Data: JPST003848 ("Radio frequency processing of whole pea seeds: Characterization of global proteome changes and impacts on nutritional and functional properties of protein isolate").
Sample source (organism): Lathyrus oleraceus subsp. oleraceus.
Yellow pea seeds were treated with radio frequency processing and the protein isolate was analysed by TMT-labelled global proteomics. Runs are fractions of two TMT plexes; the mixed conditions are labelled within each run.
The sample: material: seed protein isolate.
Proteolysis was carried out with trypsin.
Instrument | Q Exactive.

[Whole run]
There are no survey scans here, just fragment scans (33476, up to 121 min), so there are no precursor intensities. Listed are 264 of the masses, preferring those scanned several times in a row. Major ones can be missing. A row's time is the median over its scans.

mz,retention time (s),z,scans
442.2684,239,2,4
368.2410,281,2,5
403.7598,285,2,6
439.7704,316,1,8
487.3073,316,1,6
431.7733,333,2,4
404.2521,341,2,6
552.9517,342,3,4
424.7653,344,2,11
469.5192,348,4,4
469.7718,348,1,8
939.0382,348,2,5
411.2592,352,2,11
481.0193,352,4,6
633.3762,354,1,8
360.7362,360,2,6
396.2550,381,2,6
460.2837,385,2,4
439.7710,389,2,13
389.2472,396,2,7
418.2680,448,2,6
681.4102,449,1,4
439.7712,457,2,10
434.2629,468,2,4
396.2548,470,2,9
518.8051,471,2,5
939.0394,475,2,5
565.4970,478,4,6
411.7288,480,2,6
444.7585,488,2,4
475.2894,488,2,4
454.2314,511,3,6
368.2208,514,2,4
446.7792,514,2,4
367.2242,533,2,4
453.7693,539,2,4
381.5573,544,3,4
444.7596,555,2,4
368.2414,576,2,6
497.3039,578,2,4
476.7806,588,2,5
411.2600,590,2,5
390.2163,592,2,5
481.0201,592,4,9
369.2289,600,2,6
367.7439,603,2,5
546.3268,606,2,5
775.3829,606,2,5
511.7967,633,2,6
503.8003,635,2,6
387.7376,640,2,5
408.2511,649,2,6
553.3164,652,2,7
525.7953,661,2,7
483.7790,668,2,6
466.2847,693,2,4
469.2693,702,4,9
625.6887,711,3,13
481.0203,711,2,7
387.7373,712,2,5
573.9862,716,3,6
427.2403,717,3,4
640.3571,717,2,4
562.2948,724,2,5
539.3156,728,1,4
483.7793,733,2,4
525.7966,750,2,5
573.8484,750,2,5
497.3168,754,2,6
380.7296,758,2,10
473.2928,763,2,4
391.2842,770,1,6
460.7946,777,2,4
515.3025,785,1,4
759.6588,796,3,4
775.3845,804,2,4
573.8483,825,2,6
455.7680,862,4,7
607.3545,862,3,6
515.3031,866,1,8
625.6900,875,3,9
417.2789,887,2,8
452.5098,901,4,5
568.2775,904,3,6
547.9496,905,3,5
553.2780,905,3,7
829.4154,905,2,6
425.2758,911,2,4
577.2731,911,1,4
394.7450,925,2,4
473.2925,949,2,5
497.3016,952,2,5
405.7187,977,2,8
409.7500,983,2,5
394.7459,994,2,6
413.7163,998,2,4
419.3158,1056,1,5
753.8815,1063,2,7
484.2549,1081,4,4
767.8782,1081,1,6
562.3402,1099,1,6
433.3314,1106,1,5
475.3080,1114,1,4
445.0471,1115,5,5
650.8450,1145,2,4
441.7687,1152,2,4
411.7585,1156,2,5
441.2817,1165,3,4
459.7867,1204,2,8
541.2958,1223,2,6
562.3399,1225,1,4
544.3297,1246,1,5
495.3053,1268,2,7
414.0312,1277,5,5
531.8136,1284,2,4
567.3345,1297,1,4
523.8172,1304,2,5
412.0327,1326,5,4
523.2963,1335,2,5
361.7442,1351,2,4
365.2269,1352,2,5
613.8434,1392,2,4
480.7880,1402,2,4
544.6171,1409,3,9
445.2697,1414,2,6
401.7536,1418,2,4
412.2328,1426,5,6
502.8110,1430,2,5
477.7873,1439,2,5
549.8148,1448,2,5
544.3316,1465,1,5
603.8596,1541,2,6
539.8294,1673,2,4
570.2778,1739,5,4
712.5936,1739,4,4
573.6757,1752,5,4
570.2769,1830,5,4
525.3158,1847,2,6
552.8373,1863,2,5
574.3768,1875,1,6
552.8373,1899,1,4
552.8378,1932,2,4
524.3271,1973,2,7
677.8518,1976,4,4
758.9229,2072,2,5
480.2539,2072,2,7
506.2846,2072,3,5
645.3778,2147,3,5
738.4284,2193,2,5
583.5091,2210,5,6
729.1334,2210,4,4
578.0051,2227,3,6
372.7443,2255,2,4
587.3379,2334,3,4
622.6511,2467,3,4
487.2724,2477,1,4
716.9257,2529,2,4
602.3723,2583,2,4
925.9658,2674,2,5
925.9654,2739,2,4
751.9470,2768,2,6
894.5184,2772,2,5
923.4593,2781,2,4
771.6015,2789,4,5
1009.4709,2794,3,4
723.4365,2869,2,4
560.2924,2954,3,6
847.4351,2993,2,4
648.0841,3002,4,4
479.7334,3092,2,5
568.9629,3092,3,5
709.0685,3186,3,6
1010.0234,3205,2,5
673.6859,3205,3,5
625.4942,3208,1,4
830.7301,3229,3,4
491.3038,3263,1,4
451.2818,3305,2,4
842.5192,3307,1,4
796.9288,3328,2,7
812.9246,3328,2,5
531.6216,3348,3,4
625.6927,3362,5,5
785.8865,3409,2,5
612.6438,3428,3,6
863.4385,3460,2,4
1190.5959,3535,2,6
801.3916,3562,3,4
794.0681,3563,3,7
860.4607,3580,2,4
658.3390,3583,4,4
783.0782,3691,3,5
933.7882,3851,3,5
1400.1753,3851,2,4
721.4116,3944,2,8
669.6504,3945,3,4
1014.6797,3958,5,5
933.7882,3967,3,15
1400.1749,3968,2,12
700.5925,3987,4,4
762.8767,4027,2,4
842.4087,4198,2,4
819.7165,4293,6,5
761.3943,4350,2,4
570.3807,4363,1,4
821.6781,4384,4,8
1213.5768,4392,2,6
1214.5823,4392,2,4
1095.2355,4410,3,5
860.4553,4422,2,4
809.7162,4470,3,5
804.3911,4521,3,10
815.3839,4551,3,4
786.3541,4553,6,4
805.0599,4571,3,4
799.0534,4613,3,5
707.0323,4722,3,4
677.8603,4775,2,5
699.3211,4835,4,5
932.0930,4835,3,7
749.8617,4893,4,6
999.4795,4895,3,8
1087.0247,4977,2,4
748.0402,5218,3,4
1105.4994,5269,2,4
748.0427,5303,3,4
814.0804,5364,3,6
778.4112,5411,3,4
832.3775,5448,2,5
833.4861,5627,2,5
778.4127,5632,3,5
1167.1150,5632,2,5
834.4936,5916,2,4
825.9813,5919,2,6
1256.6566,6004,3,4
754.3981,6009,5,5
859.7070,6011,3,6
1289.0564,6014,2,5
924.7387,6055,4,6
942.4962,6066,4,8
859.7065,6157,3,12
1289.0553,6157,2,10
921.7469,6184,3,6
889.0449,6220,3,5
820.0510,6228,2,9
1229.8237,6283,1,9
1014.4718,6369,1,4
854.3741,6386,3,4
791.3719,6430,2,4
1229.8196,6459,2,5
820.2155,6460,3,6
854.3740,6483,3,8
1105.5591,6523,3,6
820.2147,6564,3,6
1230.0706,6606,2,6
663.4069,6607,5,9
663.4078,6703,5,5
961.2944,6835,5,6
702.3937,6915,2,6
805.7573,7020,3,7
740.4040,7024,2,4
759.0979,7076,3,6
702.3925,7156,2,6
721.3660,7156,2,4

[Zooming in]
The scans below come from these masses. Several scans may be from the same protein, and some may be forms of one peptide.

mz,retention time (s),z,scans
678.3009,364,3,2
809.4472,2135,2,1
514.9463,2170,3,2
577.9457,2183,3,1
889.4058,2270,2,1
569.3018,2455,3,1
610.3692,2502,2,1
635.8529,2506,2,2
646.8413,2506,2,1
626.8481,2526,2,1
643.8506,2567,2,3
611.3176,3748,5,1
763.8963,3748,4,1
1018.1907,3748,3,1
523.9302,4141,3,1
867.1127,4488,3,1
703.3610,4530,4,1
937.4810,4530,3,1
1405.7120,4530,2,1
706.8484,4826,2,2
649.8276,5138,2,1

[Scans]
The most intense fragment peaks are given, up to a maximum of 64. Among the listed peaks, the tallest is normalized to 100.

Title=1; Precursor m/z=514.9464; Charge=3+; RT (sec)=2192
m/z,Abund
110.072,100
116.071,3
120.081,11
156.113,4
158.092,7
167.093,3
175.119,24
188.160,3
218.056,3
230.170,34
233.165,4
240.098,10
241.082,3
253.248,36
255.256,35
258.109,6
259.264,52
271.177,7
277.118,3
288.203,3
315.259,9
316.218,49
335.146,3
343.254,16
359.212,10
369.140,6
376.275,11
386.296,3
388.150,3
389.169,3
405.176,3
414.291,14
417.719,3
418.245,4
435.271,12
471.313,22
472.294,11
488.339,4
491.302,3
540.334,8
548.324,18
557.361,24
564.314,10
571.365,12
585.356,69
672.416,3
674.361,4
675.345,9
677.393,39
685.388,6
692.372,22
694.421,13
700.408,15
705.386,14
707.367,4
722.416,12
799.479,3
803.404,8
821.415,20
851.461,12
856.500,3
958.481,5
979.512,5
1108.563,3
Interpreted peaks: 175.119 [y_1] | 288.203 [y_2] | 435.271 [y_3] | 564.314 [y_4] | 692.372 [y_5] | 821.415 [y_6] | 958.481 [y_7] | 343.254 [b_1] | 414.291 [b_2] | 471.313 [b_3] | 585.356 [b_4] | 722.416 [b_5] | 851.461 [b_6] | 979.512 [b_7] | 1108.563 [b_8] | 158.092 [y_1-NH3] | 271.177 [y_2-NH3] | 418.245 [y_3-NH3] | 674.361 [y_5-H2O] | 675.345 [y_5-NH3] | 803.404 [y_6-H2O] | 705.386 [b_5-NH3] | 417.719 [b_6-NH3^2] | 315.259 [a_1] | 386.296 [a_2] | 557.361 [a_4] | 694.421 [a_5] | 240.098 [int EQ-H2O] | 258.109 [int EQ] | 277.118 [int EF] | 405.176 [int QEF] | 110.072 [imm. H] | 120.081 [imm. F] | 230.170 [cleaved tag]
ID: (+229.16)-LAGNHEQEFLR (confidence 99%)
Source protein: Legumin A2 (LEGA2, P15838)

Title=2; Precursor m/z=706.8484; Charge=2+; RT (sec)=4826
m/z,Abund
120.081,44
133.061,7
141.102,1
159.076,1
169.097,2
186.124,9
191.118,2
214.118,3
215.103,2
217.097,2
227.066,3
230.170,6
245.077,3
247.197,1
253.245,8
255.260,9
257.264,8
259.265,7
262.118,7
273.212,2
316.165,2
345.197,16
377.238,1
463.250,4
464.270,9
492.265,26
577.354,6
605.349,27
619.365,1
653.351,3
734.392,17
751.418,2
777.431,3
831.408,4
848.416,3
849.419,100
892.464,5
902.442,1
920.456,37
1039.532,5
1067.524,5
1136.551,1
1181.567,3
Interpreted peaks: 133.061 [y_1] | 345.197 [b_1] | 492.265 [b_2] | 605.349 [b_3] | 734.392 [b_4] | 849.419 [b_5] | 920.456 [b_6] | 1067.524 [b_7] | 1181.567 [b_8] | 214.118 [y_2-H2O] | 215.103 [y_2-NH3] | 831.408 [b_5-H2O] | 902.442 [b_6-H2O] | 464.270 [a_2] | 577.354 [a_3] | 892.464 [a_6] | 1039.532 [a_7] | 227.066 [int ED-H2O] | 245.077 [int ED] | 262.118 [int FN] | 120.081 [imm. F] | 230.170 [cleaved tag]
ID: (+229.16)-DFLEDAFNVN (confidence 99%)
Source protein: Legumin A2 (LEGA2, P15838)

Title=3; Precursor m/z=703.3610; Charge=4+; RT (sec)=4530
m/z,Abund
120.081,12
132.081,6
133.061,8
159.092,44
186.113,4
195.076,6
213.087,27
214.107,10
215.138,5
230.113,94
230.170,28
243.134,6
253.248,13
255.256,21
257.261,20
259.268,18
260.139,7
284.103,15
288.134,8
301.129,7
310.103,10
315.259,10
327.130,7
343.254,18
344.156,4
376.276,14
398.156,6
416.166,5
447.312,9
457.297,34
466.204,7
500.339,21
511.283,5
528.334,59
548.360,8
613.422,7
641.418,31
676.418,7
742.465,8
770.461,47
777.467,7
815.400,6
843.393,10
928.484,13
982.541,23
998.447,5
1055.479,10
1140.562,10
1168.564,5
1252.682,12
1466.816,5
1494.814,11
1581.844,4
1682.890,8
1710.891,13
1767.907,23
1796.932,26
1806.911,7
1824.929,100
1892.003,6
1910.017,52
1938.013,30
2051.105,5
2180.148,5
Interpreted peaks: 133.061 [y_1] | 230.113 [y_2] | 344.156 [y_3] | 343.254 [b_1] | 457.297 [b_2] | 528.334 [b_3] | 641.418 [b_4] | 770.461 [b_5] | 982.541 [b_7] | 1252.682 [b_9] | 1494.814 [b_11] | 1581.844 [b_12] | 1710.891 [b_13] | 1767.907 [b_14] | 1824.929 [b_15] | 1938.013 [b_16] | 2051.105 [b_17] | 2180.148 [b_18] | 213.087 [y_2-NH3] | 327.130 [y_3-NH3] | 1168.564 [y_21-H2O^2] | 1806.911 [b_15-H2O] | 315.259 [a_1] | 500.339 [a_3] | 613.422 [a_4] | 742.465 [a_5] | 1466.816 [a_11] | 1682.890 [a_13] | 1796.932 [a_15] | 1910.017 [a_16] | 215.138 [int LE-CO] | 243.134 [int LE] | 260.139 [int TW-CO] | 288.134 [int TW] | 301.129 [int WN] | 159.092 [imm. W] | 230.170 [cleaved tag]
ID: (+229.16)-LNALEPDNRIESEGGLIETWNPN (confidence 99%)
Source protein: Legumin A2 (LEGA2, P15838)

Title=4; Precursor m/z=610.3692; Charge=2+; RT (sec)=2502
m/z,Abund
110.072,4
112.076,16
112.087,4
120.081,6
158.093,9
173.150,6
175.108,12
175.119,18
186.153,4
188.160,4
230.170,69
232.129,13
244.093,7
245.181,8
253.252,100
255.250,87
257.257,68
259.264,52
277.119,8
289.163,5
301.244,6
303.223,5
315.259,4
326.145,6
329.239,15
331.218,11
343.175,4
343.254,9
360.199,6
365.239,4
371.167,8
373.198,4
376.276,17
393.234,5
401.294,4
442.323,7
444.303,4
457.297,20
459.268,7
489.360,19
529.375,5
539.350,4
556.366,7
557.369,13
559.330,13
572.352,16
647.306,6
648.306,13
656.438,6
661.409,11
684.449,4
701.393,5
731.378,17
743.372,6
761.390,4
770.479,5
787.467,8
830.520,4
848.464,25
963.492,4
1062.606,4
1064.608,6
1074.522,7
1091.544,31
Interpreted peaks: 376.276 [y_1] | 489.360 [y_2] | 661.409 [y_4] | 331.218 [b_1] | 444.303 [b_2] | 559.330 [b_3] | 731.378 [b_5] | 303.223 [a_1] | 230.170 [cleaved tag]
ID: (+229.16)-TIDGDLK(+229.16) (confidence 90%)
Source protein: Pyrophosphate--fructose 6-phosphate 1-phosphotransferase subunit beta (PFP-BETA, A0A9D4X7T7)

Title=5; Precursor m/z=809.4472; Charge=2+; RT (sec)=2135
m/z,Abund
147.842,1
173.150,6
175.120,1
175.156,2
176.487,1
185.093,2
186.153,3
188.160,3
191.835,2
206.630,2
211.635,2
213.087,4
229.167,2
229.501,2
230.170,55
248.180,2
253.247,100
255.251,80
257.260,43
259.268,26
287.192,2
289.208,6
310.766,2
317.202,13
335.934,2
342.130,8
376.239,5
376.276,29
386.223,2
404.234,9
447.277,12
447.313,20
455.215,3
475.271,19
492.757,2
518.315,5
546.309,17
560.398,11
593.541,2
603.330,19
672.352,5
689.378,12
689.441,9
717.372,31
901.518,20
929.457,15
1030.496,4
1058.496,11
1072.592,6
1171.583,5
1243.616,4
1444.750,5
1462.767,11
Interpreted peaks: 376.276 [y_1] | 447.313 [y_2] | 560.398 [y_3] | 689.441 [y_4] | 901.518 [y_6] | 1072.592 [y_8] | 317.202 [b_1] | 404.234 [b_2] | 475.271 [b_3] | 546.309 [b_4] | 603.330 [b_5] | 717.372 [b_6] | 929.457 [b_8] | 1058.496 [b_9] | 1171.583 [b_10] | 386.223 [b_2-H2O] | 289.208 [a_1] | 376.239 [a_2] | 447.277 [a_3] | 518.315 [a_4] | 689.378 [a_6] | 1030.496 [a_9] | 342.130 [int PDE] | 455.215 [int PDEI] | 230.170 [cleaved tag]
ID: (+229.16)-SSAAGNPDEIAK(+229.16) (confidence 99%)
Source protein: Pyrophosphate--fructose 6-phosphate 1-phosphotransferase subunit beta (PFP-BETA, A0A9D4X7T7)

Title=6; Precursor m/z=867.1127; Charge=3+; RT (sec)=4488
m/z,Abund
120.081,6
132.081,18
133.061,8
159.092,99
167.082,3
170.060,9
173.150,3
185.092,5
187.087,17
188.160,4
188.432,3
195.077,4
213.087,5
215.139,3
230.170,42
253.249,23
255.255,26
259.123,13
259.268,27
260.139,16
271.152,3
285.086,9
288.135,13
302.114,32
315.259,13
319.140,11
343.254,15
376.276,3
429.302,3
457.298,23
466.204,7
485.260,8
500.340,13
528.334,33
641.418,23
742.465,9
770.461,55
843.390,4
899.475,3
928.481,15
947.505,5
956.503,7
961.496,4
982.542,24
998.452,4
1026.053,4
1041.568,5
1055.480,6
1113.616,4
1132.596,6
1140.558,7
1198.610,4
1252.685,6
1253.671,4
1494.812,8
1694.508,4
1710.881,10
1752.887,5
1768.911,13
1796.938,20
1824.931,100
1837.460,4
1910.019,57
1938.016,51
Relative to scan 3, the neutral mass is about 211.10 Da lighter. The peaks in common include scan 3's b_5, b_7, b_9, b_11, b_13, b_15, b_16 and y_1.
Interpreted peaks: 133.061 [y_1] | 319.140 [y_2] | 343.254 [b_1] | 457.298 [b_2] | 528.334 [b_3] | 641.418 [b_4] | 770.461 [b_5] | 982.542 [b_7] | 1252.685 [b_9] | 1494.812 [b_11] | 1710.881 [b_13] | 1824.931 [b_15] | 1938.016 [b_16] | 1026.053 [b_17^2] | 302.114 [y_2-NH3] | 315.259 [a_1] | 429.302 [a_2] | 500.340 [a_3] | 742.465 [a_5] | 1796.938 [a_15] | 1910.019 [a_16] | 185.092 [int PD-CO] | 213.087 [int PD] | 260.139 [int TW-CO] | 271.152 [int NR] | 288.135 [int TW] | 159.092 [imm. W] | 230.170 [cleaved tag]
ID: (+229.16)-LNALEPDNRIESEGGLIETWN (confidence 99%)
Source protein: Legumin A2 (LEGA2, P15838)

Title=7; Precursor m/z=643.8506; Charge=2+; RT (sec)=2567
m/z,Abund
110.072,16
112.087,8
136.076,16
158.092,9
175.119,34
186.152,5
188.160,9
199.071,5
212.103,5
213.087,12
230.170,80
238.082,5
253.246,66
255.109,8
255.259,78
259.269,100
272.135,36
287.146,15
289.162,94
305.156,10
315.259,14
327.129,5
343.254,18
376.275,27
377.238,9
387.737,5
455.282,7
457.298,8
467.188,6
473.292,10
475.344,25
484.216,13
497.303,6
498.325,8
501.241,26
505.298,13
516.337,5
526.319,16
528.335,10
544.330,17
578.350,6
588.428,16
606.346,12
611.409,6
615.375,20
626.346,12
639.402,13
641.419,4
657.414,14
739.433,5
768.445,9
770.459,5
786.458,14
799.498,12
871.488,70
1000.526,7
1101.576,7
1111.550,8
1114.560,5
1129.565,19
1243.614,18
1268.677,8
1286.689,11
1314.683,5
Interpreted peaks: none
ID: no confident match

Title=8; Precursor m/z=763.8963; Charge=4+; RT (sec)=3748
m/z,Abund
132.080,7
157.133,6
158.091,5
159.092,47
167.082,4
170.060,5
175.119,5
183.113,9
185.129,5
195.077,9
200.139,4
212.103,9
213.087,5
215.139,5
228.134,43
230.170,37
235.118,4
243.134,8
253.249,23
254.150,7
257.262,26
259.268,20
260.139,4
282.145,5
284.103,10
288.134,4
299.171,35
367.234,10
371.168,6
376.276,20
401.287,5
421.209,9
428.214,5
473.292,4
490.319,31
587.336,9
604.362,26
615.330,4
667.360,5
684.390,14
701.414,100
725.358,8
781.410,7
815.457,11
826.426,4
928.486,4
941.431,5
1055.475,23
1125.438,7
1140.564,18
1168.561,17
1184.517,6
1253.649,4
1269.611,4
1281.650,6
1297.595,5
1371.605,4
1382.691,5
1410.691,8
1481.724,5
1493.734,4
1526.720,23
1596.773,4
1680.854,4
Interpreted peaks: 376.276 [y_1] | 490.319 [y_2] | 604.362 [y_3] | 701.414 [y_4] | 815.457 [y_5] | 228.134 [b_2] | 299.171 [b_3] | 1481.724 [b_13] | 473.292 [y_2-NH3] | 587.336 [y_3-NH3] | 684.390 [y_4-NH3] | 282.145 [b_3-NH3] | 200.139 [a_2] | 157.133 [int AL-CO] | 185.129 [int AL] | 212.103 [int NP] | 213.087 [int PD] | 215.139 [int LE-CO] | 243.134 [int LE] | 260.139 [int TW-CO] | 288.134 [int TW] | 428.214 [int NALE] | 725.358 [int PDNRIE] | 159.092 [imm. W] | 230.170 [cleaved tag]
ID: LNALEPDNRIESEGGLIETWNPNNK(+229.16) (confidence 90%)
Source protein: Legumin A2 (LEGA2, P15838)

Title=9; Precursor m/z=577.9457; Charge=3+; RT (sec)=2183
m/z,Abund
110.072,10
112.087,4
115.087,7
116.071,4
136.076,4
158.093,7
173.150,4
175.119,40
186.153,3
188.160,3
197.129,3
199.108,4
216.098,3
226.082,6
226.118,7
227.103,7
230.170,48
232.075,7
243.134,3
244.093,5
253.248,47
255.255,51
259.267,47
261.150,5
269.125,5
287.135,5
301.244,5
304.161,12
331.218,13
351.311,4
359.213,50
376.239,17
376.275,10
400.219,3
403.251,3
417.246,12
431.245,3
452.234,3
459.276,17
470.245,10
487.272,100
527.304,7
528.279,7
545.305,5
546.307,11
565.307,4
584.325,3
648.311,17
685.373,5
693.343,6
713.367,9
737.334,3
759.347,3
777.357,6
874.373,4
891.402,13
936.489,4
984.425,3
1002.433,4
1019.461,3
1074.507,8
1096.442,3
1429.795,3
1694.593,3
Interpreted peaks: 175.119 [y_1] | 304.161 [y_2] | 417.246 [y_3] | 545.305 [y_4] | 648.311 [y_5] | 777.357 [y_6] | 891.402 [y_7] | 1019.461 [y_8] | 359.213 [b_1] | 487.272 [b_2] | 584.325 [b_3] | 713.367 [b_4] | 158.093 [y_1-NH3] | 287.135 [y_2-NH3] | 400.219 [y_3-NH3] | 528.279 [y_4-NH3] | 759.347 [y_6-H2O] | 874.373 [y_7-NH3] | 1002.433 [y_8-NH3] | 470.245 [b_2-NH3] | 331.218 [a_1] | 459.276 [a_2] | 685.373 [a_4] | 199.108 [int PE-CO] | 216.098 [int NE-CO] | 226.082 [int NE-H2O] | 226.118 [int QP] | 227.103 [int PE] | 232.075 [int CQ] | 243.134 [int LE] | 244.093 [int NE] | 112.087 [imm. R-NH3] | 230.170 [cleaved tag]
ID: [+229.1629]-EQPEQNECQLER (confidence 90%)
Source protein: Legumin A2 (LEGA2, P15838)

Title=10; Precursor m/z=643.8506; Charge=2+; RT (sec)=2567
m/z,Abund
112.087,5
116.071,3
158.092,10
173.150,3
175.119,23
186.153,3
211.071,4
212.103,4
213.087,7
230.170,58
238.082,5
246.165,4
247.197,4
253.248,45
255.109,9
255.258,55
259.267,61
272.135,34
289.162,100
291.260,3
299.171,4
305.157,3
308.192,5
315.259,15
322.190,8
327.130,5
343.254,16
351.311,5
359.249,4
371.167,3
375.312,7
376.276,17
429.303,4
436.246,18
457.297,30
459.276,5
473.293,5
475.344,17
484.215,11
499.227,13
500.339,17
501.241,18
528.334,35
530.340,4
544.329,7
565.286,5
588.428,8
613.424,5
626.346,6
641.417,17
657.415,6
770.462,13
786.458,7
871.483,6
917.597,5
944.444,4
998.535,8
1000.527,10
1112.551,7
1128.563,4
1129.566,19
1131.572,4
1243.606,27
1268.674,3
Interpreted peaks: none
ID: no reliable match

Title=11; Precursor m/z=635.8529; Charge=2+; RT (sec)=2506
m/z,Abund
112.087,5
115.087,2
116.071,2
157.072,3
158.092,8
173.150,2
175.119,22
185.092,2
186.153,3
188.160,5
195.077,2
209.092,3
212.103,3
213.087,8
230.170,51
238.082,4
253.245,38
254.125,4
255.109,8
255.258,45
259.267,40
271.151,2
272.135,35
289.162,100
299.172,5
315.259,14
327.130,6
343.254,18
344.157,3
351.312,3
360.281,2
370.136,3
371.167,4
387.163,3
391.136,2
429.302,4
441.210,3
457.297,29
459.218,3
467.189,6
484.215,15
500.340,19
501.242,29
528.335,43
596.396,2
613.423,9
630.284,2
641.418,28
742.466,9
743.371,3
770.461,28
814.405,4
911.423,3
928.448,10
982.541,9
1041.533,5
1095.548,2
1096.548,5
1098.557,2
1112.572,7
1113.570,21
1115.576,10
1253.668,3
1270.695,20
Against scan 6, this peptide measures about 1328.63 Da lighter. Shared peaks include scan 6's b_1, b_2, b_3, b_4, b_5 and b_7.
Interpreted peaks: 175.119 [y_1] | 289.162 [y_2] | 501.242 [y_4] | 630.284 [y_5] | 743.371 [y_6] | 814.405 [y_7] | 928.448 [y_8] | 343.254 [b_1] | 457.297 [b_2] | 528.335 [b_3] | 641.418 [b_4] | 770.461 [b_5] | 982.541 [b_7] | 158.092 [y_1-NH3] | 271.151 [y_2-H2O] | 272.135 [y_2-NH3] | 387.163 [y_3-NH3] | 484.215 [y_4-NH3] | 911.423 [y_8-NH3] | 315.259 [a_1] | 429.302 [a_2] | 500.340 [a_3] | 613.423 [a_4] | 742.466 [a_5] | 1270.695 [precursor] | 185.092 [int PD-CO] | 213.087 [int PD] | 299.172 [int NAL] | 327.130 [int PDN] | 112.087 [imm. R-NH3] | 230.170 [cleaved tag]
ID: (+229.16)-LNALEPDNR (confidence 99%)
Source protein: Legumin A2 (LEGA2, P15838)

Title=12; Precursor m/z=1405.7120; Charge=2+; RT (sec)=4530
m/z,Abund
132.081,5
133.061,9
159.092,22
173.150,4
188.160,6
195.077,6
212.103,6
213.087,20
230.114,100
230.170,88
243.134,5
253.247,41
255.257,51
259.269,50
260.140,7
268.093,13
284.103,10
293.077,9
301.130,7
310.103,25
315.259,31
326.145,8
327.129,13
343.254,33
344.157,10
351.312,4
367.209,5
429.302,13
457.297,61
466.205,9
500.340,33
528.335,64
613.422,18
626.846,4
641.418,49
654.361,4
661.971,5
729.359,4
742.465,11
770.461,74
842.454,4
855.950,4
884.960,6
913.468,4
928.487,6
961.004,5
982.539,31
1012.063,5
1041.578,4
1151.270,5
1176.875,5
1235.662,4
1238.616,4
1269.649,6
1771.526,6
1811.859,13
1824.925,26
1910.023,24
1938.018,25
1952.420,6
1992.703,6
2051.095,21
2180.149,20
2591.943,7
The same neutral mass as scan 3, in a different charge state and at about the same time. The peaks in common include that scan's b_7, b_15, b_16, b_17, b_18, y_1, y_2 and y_3.
Interpreted peaks: 133.061 [y_1] | 230.114 [y_2] | 344.157 [y_3] | 343.254 [b_1] | 457.297 [b_2] | 528.335 [b_3] | 641.418 [b_4] | 770.461 [b_5] | 982.539 [b_7] | 855.950 [b_13^2] | 1824.925 [b_15] | 1938.018 [b_16] | 2051.095 [b_17] | 2180.149 [b_18] | 212.103 [y_2-H2O] | 213.087 [y_2-NH3] | 326.145 [y_3-H2O] | 327.129 [y_3-NH3] | 1811.859 [y_16-NH3] | 1235.662 [b_9-NH3] | 961.004 [b_16-NH3^2] | 315.259 [a_1] | 429.302 [a_2] | 500.340 [a_3] | 613.422 [a_4] | 742.465 [a_5] | 1910.023 [a_16] | 243.134 [int LE] | 301.130 [int WN] | 159.092 [imm. W] | 230.170 [cleaved tag]
ID: (+229.16)-LNALEPDNRIESEGGLIETWNPN (confidence 99%)
Source protein: Legumin A2 (LEGA2, P15838)

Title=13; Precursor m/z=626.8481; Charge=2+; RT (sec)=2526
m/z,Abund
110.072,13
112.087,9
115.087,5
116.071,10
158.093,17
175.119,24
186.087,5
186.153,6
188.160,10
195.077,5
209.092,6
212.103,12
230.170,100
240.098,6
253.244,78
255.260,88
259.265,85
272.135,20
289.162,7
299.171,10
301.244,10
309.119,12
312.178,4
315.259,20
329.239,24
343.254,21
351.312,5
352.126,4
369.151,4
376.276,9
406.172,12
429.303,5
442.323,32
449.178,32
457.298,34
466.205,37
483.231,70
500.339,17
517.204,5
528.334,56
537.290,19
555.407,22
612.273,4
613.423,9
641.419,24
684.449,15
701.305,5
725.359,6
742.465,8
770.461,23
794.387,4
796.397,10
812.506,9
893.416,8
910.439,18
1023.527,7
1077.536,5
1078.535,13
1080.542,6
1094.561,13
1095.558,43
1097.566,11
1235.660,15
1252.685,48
Against scan 11, the neutral mass is about 18.01 Da lighter. The peaks in common include scan 11's b_1, b_2, b_3, b_4, b_5, y_1 and y_2. Shifted by that mass: scan 11's y_4 to 483.231, y_5 to 612.273, y_6 to 725.359, y_7 to 796.397, y_8 to 910.439.
Interpreted peaks: 175.119 [y_1] | 289.162 [y_2] | 483.231 [y_4] | 612.273 [y_5] | 725.359 [y_6] | 796.397 [y_7] | 910.439 [y_8] | 343.254 [b_1] | 457.298 [b_2] | 528.334 [b_3] | 641.419 [b_4] | 770.461 [b_5] | 158.093 [y_1-NH3] | 272.135 [y_2-NH3] | 369.151 [y_3-NH3] | 466.205 [y_4-NH3] | 893.416 [y_8-NH3] | 315.259 [a_1] | 429.303 [a_2] | 500.339 [a_3] | 613.423 [a_4] | 742.465 [a_5] | 1252.685 [precursor] | 299.171 [int NAL] | 309.119 [int PD(-18.01)N] | 112.087 [imm. R-NH3] | 230.170 [cleaved tag]
ID: (+229.16)-LNALEPD(-18.01)NR (confidence 90%)
Source protein: Legumin A2 (LEGA2, P15838)

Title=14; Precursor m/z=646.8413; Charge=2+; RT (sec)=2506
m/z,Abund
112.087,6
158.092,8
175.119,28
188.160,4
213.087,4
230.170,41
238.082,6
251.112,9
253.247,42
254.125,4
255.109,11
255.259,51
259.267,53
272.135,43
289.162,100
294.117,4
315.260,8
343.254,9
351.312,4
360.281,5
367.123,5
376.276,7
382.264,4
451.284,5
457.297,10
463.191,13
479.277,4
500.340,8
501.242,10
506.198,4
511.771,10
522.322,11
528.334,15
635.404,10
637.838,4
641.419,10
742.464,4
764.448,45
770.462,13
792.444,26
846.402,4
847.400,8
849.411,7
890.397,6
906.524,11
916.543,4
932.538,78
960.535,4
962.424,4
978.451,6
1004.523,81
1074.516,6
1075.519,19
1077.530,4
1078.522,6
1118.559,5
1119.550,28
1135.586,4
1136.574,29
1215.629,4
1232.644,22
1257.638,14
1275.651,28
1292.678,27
Compared with scan 11, the neutral mass is about 21.98 Da heavier. Shared peaks include scan 11's b_1, b_2, b_3, b_4, y_1, y_2 and y_4. Moved by the same mass: scan 11's b_5 to 792.444, b_7 to 1004.523.
Interpreted peaks: 175.119 [y_1] | 289.162 [y_2] | 501.242 [y_4] | 343.254 [b_1] | 457.297 [b_2] | 528.334 [b_3] | 641.419 [b_4] | 792.444 [b_5] | 1004.523 [b_7] | 1118.559 [b_8] | 158.092 [y_1-NH3] | 272.135 [y_2-NH3] | 315.260 [a_1] | 500.340 [a_3] | 764.448 [a_5] | 637.838 [precursor-H2O^2] | 1292.678 [precursor] | 112.087 [imm. R-NH3] | 230.170 [cleaved tag]
ID: (+229.16)-LNALEPDNR with a sodium ion in place of a proton (+21.982 Da) (unlocalised) (confidence 90%)
Source protein: Legumin A2 (LEGA2, P15838)

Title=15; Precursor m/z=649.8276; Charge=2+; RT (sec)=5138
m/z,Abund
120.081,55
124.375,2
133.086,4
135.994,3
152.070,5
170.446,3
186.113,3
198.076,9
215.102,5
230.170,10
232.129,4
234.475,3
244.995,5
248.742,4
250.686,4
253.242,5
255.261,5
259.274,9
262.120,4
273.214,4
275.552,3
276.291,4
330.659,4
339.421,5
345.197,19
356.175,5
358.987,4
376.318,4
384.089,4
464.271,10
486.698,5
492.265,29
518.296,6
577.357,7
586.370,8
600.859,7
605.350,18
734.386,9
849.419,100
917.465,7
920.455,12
Against scan 2, this peptide measures about 114.04 Da lighter. Shared peaks include that scan's b_1, b_2, b_3, b_4, b_5 and b_6.
Interpreted peaks: 232.129 [y_2] | 345.197 [b_1] | 492.265 [b_2] | 605.350 [b_3] | 734.386 [b_4] | 849.419 [b_5] | 920.455 [b_6] | 215.102 [y_2-NH3] | 464.271 [a_2] | 577.357 [a_3] | 262.120 [int FN] | 120.081 [imm. F] | 230.170 [cleaved tag]
ID: (+229.16)-DFLEDAFNV (confidence 99%)
Source protein: Legumin A2 (LEGA2, P15838)

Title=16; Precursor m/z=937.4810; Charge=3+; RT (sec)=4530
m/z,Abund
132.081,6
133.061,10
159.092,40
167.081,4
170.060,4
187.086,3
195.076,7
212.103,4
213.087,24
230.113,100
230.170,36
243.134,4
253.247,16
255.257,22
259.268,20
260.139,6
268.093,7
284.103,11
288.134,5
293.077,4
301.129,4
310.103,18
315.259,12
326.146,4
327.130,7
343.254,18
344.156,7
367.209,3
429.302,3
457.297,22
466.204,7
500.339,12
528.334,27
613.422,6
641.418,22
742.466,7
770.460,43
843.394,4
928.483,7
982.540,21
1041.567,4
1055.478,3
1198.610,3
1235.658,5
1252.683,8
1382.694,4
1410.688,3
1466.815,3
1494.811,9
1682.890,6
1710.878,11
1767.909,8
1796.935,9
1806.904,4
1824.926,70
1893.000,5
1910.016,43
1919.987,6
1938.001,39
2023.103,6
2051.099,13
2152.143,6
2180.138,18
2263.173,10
Same neutral mass as scan 3, at another charge and at about the same time. Shared peaks include scan 3's b_14, b_15, b_16, b_17, b_18, y_1, y_2 and y_3.
Interpreted peaks: 133.061 [y_1] | 230.113 [y_2] | 344.156 [y_3] | 343.254 [b_1] | 457.297 [b_2] | 528.334 [b_3] | 641.418 [b_4] | 770.460 [b_5] | 982.540 [b_7] | 1252.683 [b_9] | 1494.811 [b_11] | 1710.878 [b_13] | 1767.909 [b_14] | 1824.926 [b_15] | 1938.001 [b_16] | 2051.099 [b_17] | 2180.138 [b_18] | 212.103 [y_2-H2O] | 213.087 [y_2-NH3] | 326.146 [y_3-H2O] | 327.130 [y_3-NH3] | 1235.658 [b_9-NH3] | 1806.904 [b_15-H2O] | 1919.987 [b_16-H2O] | 2263.173 [b_19-H2O] | 315.259 [a_1] | 429.302 [a_2] | 500.339 [a_3] | 613.422 [a_4] | 742.466 [a_5] | 1466.815 [a_11] | 1682.890 [a_13] | 1796.935 [a_15] | 1910.016 [a_16] | 2023.103 [a_17] | 2152.143 [a_18] | 243.134 [int LE] | 260.139 [int TW-CO] | 288.134 [int TW] | 301.129 [int WN] | 159.092 [imm. W] | 230.170 [cleaved tag]
ID: (+229.16)-LNALEPDNRIESEGGLIETWNPN (confidence 99%)
Source protein: Legumin A2 (LEGA2, P15838)

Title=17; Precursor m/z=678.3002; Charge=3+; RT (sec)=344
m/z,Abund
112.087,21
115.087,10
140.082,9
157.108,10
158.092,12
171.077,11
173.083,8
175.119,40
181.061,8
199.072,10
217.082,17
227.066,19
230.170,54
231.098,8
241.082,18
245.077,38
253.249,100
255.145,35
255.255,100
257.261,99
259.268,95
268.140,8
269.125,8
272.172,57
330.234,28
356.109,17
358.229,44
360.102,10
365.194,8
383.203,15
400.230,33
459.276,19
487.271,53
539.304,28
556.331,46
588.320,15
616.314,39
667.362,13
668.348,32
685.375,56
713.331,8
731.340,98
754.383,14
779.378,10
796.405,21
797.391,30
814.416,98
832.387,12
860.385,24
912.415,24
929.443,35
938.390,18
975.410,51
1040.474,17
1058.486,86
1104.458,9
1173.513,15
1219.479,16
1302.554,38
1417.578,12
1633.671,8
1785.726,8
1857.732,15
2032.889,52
Interpreted peaks: 175.119 [y_1] | 272.172 [y_2] | 400.230 [y_3] | 556.331 [y_4] | 685.375 [y_5] | 814.416 [y_6] | 929.443 [y_7] | 1058.486 [y_8] | 1173.513 [y_9] | 1302.554 [y_10] | 1417.578 [y_11] | 358.229 [b_1] | 487.271 [b_2] | 616.314 [b_3] | 731.340 [b_4] | 860.385 [b_5] | 975.410 [b_6] | 1104.458 [b_7] | 1219.479 [b_8] | 1633.671 [b_11] | 157.108 [y_1-H2O] | 158.092 [y_1-NH3] | 255.145 [y_2-NH3] | 383.203 [y_3-NH3] | 539.304 [y_4-NH3] | 667.362 [y_5-H2O] | 668.348 [y_5-NH3] | 796.405 [y_6-H2O] | 797.391 [y_6-NH3] | 912.415 [y_7-NH3] | 1040.474 [y_8-H2O] | 713.331 [b_4-H2O] | 330.234 [a_1] | 459.276 [a_2] | 588.320 [a_3] | 832.387 [a_5] | 2032.889 [precursor] | 217.082 [int ED-CO] | 227.066 [int ED-H2O] | 245.077 [int ED] | 360.102 [int DED] | 112.087 [imm. R-NH3] | 230.170 [cleaved tag]
ID: (+229.16)-QEEDEDEDEERQPR (confidence 99%)
Source protein: Legumin A2 (LEGA2, P15838)

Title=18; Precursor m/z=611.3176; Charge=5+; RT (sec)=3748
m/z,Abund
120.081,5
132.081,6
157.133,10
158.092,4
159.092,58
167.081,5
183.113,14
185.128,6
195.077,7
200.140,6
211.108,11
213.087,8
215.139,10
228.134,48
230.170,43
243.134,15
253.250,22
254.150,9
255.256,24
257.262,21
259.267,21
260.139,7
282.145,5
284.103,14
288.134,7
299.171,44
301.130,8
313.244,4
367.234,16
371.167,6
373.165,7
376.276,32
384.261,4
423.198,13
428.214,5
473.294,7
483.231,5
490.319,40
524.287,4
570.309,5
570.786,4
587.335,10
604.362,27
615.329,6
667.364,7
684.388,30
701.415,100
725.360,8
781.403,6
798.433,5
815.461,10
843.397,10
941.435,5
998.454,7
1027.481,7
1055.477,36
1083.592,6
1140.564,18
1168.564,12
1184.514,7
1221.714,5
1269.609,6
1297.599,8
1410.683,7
Same neutral mass as scan 8, at another charge and at about the same time. The peaks in common include scan 8's b_2, b_3, y_1, y_2, y_3, y_4 and y_5.
Interpreted peaks: 376.276 [y_1] | 490.319 [y_2] | 604.362 [y_3] | 701.415 [y_4] | 815.461 [y_5] | 228.134 [b_2] | 299.171 [b_3] | 473.294 [y_2-NH3] | 587.335 [y_3-NH3] | 684.388 [y_4-NH3] | 798.433 [y_5-NH3] | 211.108 [b_2-NH3] | 282.145 [b_3-NH3] | 200.140 [a_2] | 157.133 [int AL-CO] | 185.128 [int AL] | 213.087 [int PD] | 215.139 [int LE-CO] | 243.134 [int LE] | 260.139 [int TW-CO] | 288.134 [int TW] | 301.130 [int WN] | 428.214 [int NALE] | 483.231 [int PDNR] | 725.360 [int PDNRIE] | 159.092 [imm. W] | 230.170 [cleaved tag]
ID: LNALEPDNRIESEGGLIETWNPNNK(+229.16) (confidence 90%)
Source protein: Legumin A2 (LEGA2, P15838)

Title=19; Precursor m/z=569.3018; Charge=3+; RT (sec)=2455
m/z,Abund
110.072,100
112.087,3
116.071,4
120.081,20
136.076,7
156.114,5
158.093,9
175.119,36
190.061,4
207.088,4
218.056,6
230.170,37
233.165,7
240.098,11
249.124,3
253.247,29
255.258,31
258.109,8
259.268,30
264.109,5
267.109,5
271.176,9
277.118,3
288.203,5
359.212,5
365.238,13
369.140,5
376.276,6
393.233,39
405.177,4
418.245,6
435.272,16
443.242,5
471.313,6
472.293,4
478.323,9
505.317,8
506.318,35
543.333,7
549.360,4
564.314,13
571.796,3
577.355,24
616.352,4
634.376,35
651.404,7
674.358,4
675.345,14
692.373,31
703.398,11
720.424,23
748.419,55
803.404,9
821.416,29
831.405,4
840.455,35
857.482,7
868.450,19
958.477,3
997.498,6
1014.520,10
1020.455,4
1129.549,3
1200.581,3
Against scan 1, this peptide measures about 163.07 Da heavier. The peaks in common include scan 1's y_1, y_2, y_3, y_4, y_5, y_6 and y_7. Shifted by that mass: that scan's b_1 to 506.318 (b_2 here), b_2 to 577.355 (b_3 here), b_3 to 634.376 (b_4 here), b_4 to 748.419 (b_5 here), b_6 to 1014.520 (b_7 here).
Interpreted peaks: 175.119 [y_1] | 288.203 [y_2] | 435.272 [y_3] | 564.314 [y_4] | 692.373 [y_5] | 821.416 [y_6] | 958.477 [y_7] | 1129.549 [y_9] | 1200.581 [y_10] | 393.233 [b_1] | 506.318 [b_2] | 577.355 [b_3] | 634.376 [b_4] | 748.419 [b_5] | 443.242 [b_6^2] | 1014.520 [b_7] | 571.796 [b_8^2] | 158.093 [y_1-NH3] | 271.176 [y_2-NH3] | 418.245 [y_3-NH3] | 674.358 [y_5-H2O] | 675.345 [y_5-NH3] | 803.404 [y_6-H2O] | 868.450 [b_6-NH3] | 997.498 [b_7-NH3] | 365.238 [a_1] | 478.323 [a_2] | 549.360 [a_3] | 720.424 [a_5] | 240.098 [int EQ-H2O] | 249.124 [int EF-CO] | 258.109 [int EQ] | 267.109 [int HE] | 277.118 [int EF] | 405.177 [int QEF] | 110.072 [imm. H] | 112.087 [imm. R-NH3] | 120.081 [imm. F] | 136.076 [imm. Y] | 230.170 [cleaved tag]
ID: (+229.16)-YLAGNHEQEFLR (confidence 99%)
Source protein: Legumin A2 (LEGA2, P15838)

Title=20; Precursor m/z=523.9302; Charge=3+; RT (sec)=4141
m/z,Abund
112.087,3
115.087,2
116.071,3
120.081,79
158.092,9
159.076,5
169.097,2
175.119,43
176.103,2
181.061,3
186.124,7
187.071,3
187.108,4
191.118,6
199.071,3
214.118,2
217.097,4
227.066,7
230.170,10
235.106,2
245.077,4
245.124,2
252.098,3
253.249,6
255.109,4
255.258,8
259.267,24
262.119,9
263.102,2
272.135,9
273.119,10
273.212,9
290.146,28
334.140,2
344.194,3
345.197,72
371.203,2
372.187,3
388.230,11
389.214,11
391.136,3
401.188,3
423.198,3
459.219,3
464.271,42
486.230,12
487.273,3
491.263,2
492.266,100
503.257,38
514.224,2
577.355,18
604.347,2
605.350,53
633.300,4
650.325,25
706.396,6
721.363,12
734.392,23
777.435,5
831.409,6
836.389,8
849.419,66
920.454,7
Against scan 2, the neutral mass is about 157.09 Da heavier. The peaks in common include that scan's b_1, b_2, b_3, b_4, b_5 and b_6. Shifted by that mass: scan 2's y_1 to 290.146 (y_2 here).
Interpreted peaks: 175.119 [y_1] | 290.146 [y_2] | 389.214 [y_3] | 503.257 [y_4] | 650.325 [y_5] | 721.363 [y_6] | 836.389 [y_7] | 345.197 [b_1] | 492.266 [b_2] | 605.350 [b_3] | 734.392 [b_4] | 849.419 [b_5] | 920.454 [b_6] | 158.092 [y_1-NH3] | 272.135 [y_2-H2O] | 273.119 [y_2-NH3] | 371.203 [y_3-H2O] | 372.187 [y_3-NH3] | 486.230 [y_4-NH3] | 633.300 [y_5-NH3] | 831.409 [b_5-H2O] | 464.271 [a_2] | 577.355 [a_3] | 706.396 [a_4] | 159.076 [int DA-CO] | 186.124 [int NV-CO] | 187.071 [int DA] | 214.118 [int NV] | 227.066 [int ED-H2O] | 245.077 [int ED] | 262.119 [int FN] | 334.140 [int DAF] | 112.087 [imm. R-NH3] | 120.081 [imm. F] | 230.170 [cleaved tag]
ID: (+229.16)-DFLEDAFNVN(+0.98)R (confidence 99%)
Source protein: Legumin A2 (LEGA2, P15838)

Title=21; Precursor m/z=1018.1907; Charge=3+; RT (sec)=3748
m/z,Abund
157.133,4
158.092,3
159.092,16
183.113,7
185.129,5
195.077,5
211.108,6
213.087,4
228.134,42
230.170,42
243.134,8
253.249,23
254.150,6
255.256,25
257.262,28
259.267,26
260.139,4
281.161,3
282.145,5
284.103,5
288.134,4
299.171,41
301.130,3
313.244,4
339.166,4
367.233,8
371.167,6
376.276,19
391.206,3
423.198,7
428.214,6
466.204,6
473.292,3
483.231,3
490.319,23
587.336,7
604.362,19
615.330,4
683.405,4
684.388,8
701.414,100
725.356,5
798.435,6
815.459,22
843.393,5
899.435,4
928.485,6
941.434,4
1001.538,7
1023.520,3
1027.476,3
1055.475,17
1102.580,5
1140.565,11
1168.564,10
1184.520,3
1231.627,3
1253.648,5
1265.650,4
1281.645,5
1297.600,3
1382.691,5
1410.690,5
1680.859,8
The same neutral mass as scan 18, at another charge and at about the same time. Shared peaks include scan 18's b_2, b_3, y_1, y_2, y_3, y_4 and y_5.
Interpreted peaks: 376.276 [y_1] | 490.319 [y_2] | 604.362 [y_3] | 701.414 [y_4] | 815.459 [y_5] | 1001.538 [y_6] | 1102.580 [y_7] | 1231.627 [y_8] | 228.134 [b_2] | 299.171 [b_3] | 1023.520 [b_9] | 1265.650 [b_11] | 473.292 [y_2-NH3] | 587.336 [y_3-NH3] | 683.405 [y_4-H2O] | 684.388 [y_4-NH3] | 798.435 [y_5-NH3] | 211.108 [b_2-NH3] | 281.161 [b_3-H2O] | 282.145 [b_3-NH3] | 157.133 [int AL-CO] | 185.129 [int AL] | 213.087 [int PD] | 243.134 [int LE] | 260.139 [int TW-CO] | 288.134 [int TW] | 301.130 [int WN] | 428.214 [int NALE] | 483.231 [int PDNR] | 725.356 [int PDNRIE] | 159.092 [imm. W] | 230.170 [cleaved tag]
ID: LNALEPDNRIESEGGLIETWNPNNK(+229.16) (confidence 99%)
Source protein: Legumin A2 (LEGA2, P15838)

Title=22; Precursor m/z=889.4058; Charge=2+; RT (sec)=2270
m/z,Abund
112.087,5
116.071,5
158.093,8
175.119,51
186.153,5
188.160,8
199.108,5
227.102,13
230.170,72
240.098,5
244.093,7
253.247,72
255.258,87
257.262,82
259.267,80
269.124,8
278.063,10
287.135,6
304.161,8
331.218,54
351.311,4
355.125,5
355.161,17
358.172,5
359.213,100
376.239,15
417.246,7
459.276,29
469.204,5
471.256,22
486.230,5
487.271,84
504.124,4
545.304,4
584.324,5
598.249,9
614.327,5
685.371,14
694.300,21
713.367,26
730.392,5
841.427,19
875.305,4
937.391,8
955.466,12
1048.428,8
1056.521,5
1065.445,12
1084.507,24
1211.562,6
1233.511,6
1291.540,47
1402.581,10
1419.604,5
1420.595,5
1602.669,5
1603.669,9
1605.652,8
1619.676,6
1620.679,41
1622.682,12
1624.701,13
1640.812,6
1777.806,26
Relative to scan 9, this peptide measures about 45.98 Da heavier. Recurring here: that scan's b_1, b_2, b_3, b_4, y_1, y_2, y_3 and y_4. Moved by the same mass: that scan's y_5 to 694.300, y_7 to 937.391, y_8 to 1065.445.
Interpreted peaks: 175.119 [y_1] | 304.161 [y_2] | 417.246 [y_3] | 545.304 [y_4] | 694.300 [y_5] | 937.391 [y_7] | 1065.445 [y_8] | 1291.540 [y_10] | 1419.604 [y_11] | 359.213 [b_1] | 487.271 [b_2] | 584.324 [b_3] | 713.367 [b_4] | 841.427 [b_5] | 955.466 [b_6] | 1084.507 [b_7] | 1233.511 [b_8] | 158.093 [y_1-NH3] | 287.135 [y_2-NH3] | 1048.428 [y_8-NH3] | 1402.581 [y_11-NH3] | 331.218 [a_1] | 459.276 [a_2] | 685.371 [a_4] | 1056.521 [a_7] | 1777.806 [precursor] | 199.108 [int PE-CO] | 227.102 [int PE] | 244.093 [int NE] | 278.063 [int C[+45.9877]Q] | 355.161 [int QPE] | 469.204 [int PEQN] | 598.249 [int PEQNE] | 112.087 [imm. R-NH3] | 230.170 [cleaved tag]
ID: [+229.1629]-EQPEQNEC[+45.9877]QLER (confidence 90%)
Source protein: Legumin A2 (LEGA2, P15838)

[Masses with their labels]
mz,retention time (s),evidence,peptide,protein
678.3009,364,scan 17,(+229.16)-QEEDEDEDEERQPR,LEGA2
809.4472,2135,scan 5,(+229.16)-SSAAGNPDEIAK(+229.16),PFP-BETA
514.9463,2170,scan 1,(+229.16)-LAGNHEQEFLR,LEGA2
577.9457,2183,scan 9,[+229.1629]-EQPEQNECQLER,LEGA2
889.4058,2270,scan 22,[+229.1629]-EQPEQNEC[+45.9877]QLER,LEGA2
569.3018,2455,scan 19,(+229.16)-YLAGNHEQEFLR,LEGA2
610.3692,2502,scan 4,(+229.16)-TIDGDLK(+229.16),PFP-BETA
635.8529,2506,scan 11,(+229.16)-LNALEPDNR,LEGA2
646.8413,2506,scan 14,"(+229.16)-LNALEPDNR plus a sodium ion in place of a proton (+21.982 Da), site not determined",LEGA2
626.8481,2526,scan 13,(+229.16)-LNALEPD(-18.01)NR,LEGA2
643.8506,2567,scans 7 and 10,unknown,-
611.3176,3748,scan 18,LNALEPDNRIESEGGLIETWNPNNK(+229.16),LEGA2
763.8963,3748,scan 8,LNALEPDNRIESEGGLIETWNPNNK(+229.16),LEGA2
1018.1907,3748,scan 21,LNALEPDNRIESEGGLIETWNPNNK(+229.16),LEGA2
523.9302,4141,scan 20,(+229.16)-DFLEDAFNVN(+0.98)R,LEGA2
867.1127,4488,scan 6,(+229.16)-LNALEPDNRIESEGGLIETWN,LEGA2
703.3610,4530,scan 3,(+229.16)-LNALEPDNRIESEGGLIETWNPN,LEGA2
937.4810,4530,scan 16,(+229.16)-LNALEPDNRIESEGGLIETWNPN,LEGA2
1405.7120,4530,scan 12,(+229.16)-LNALEPDNRIESEGGLIETWNPN,LEGA2
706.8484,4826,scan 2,(+229.16)-DFLEDAFNVN,LEGA2
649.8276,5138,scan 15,(+229.16)-DFLEDAFNV,LEGA2

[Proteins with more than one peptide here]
- Scans 1, 2, 3, 6, 8, 9, 11, 12, 13, 14, 15, 16, 17, 18, 19, 20, 21 and 22: 11 peptides of Legumin A2 (LEGA2, P15838). These scans cover residues 25-61, 183-194, 219-229 and 272-285 of its 520 residues.
- Scans 4 and 5: 2 peptides of Pyrophosphate--fructose 6-phosphate 1-phosphotransferase subunit beta (PFP-BETA, A0A9D4X7T7). These scans cover residues 60-71 and 229-235 of its 569 residues.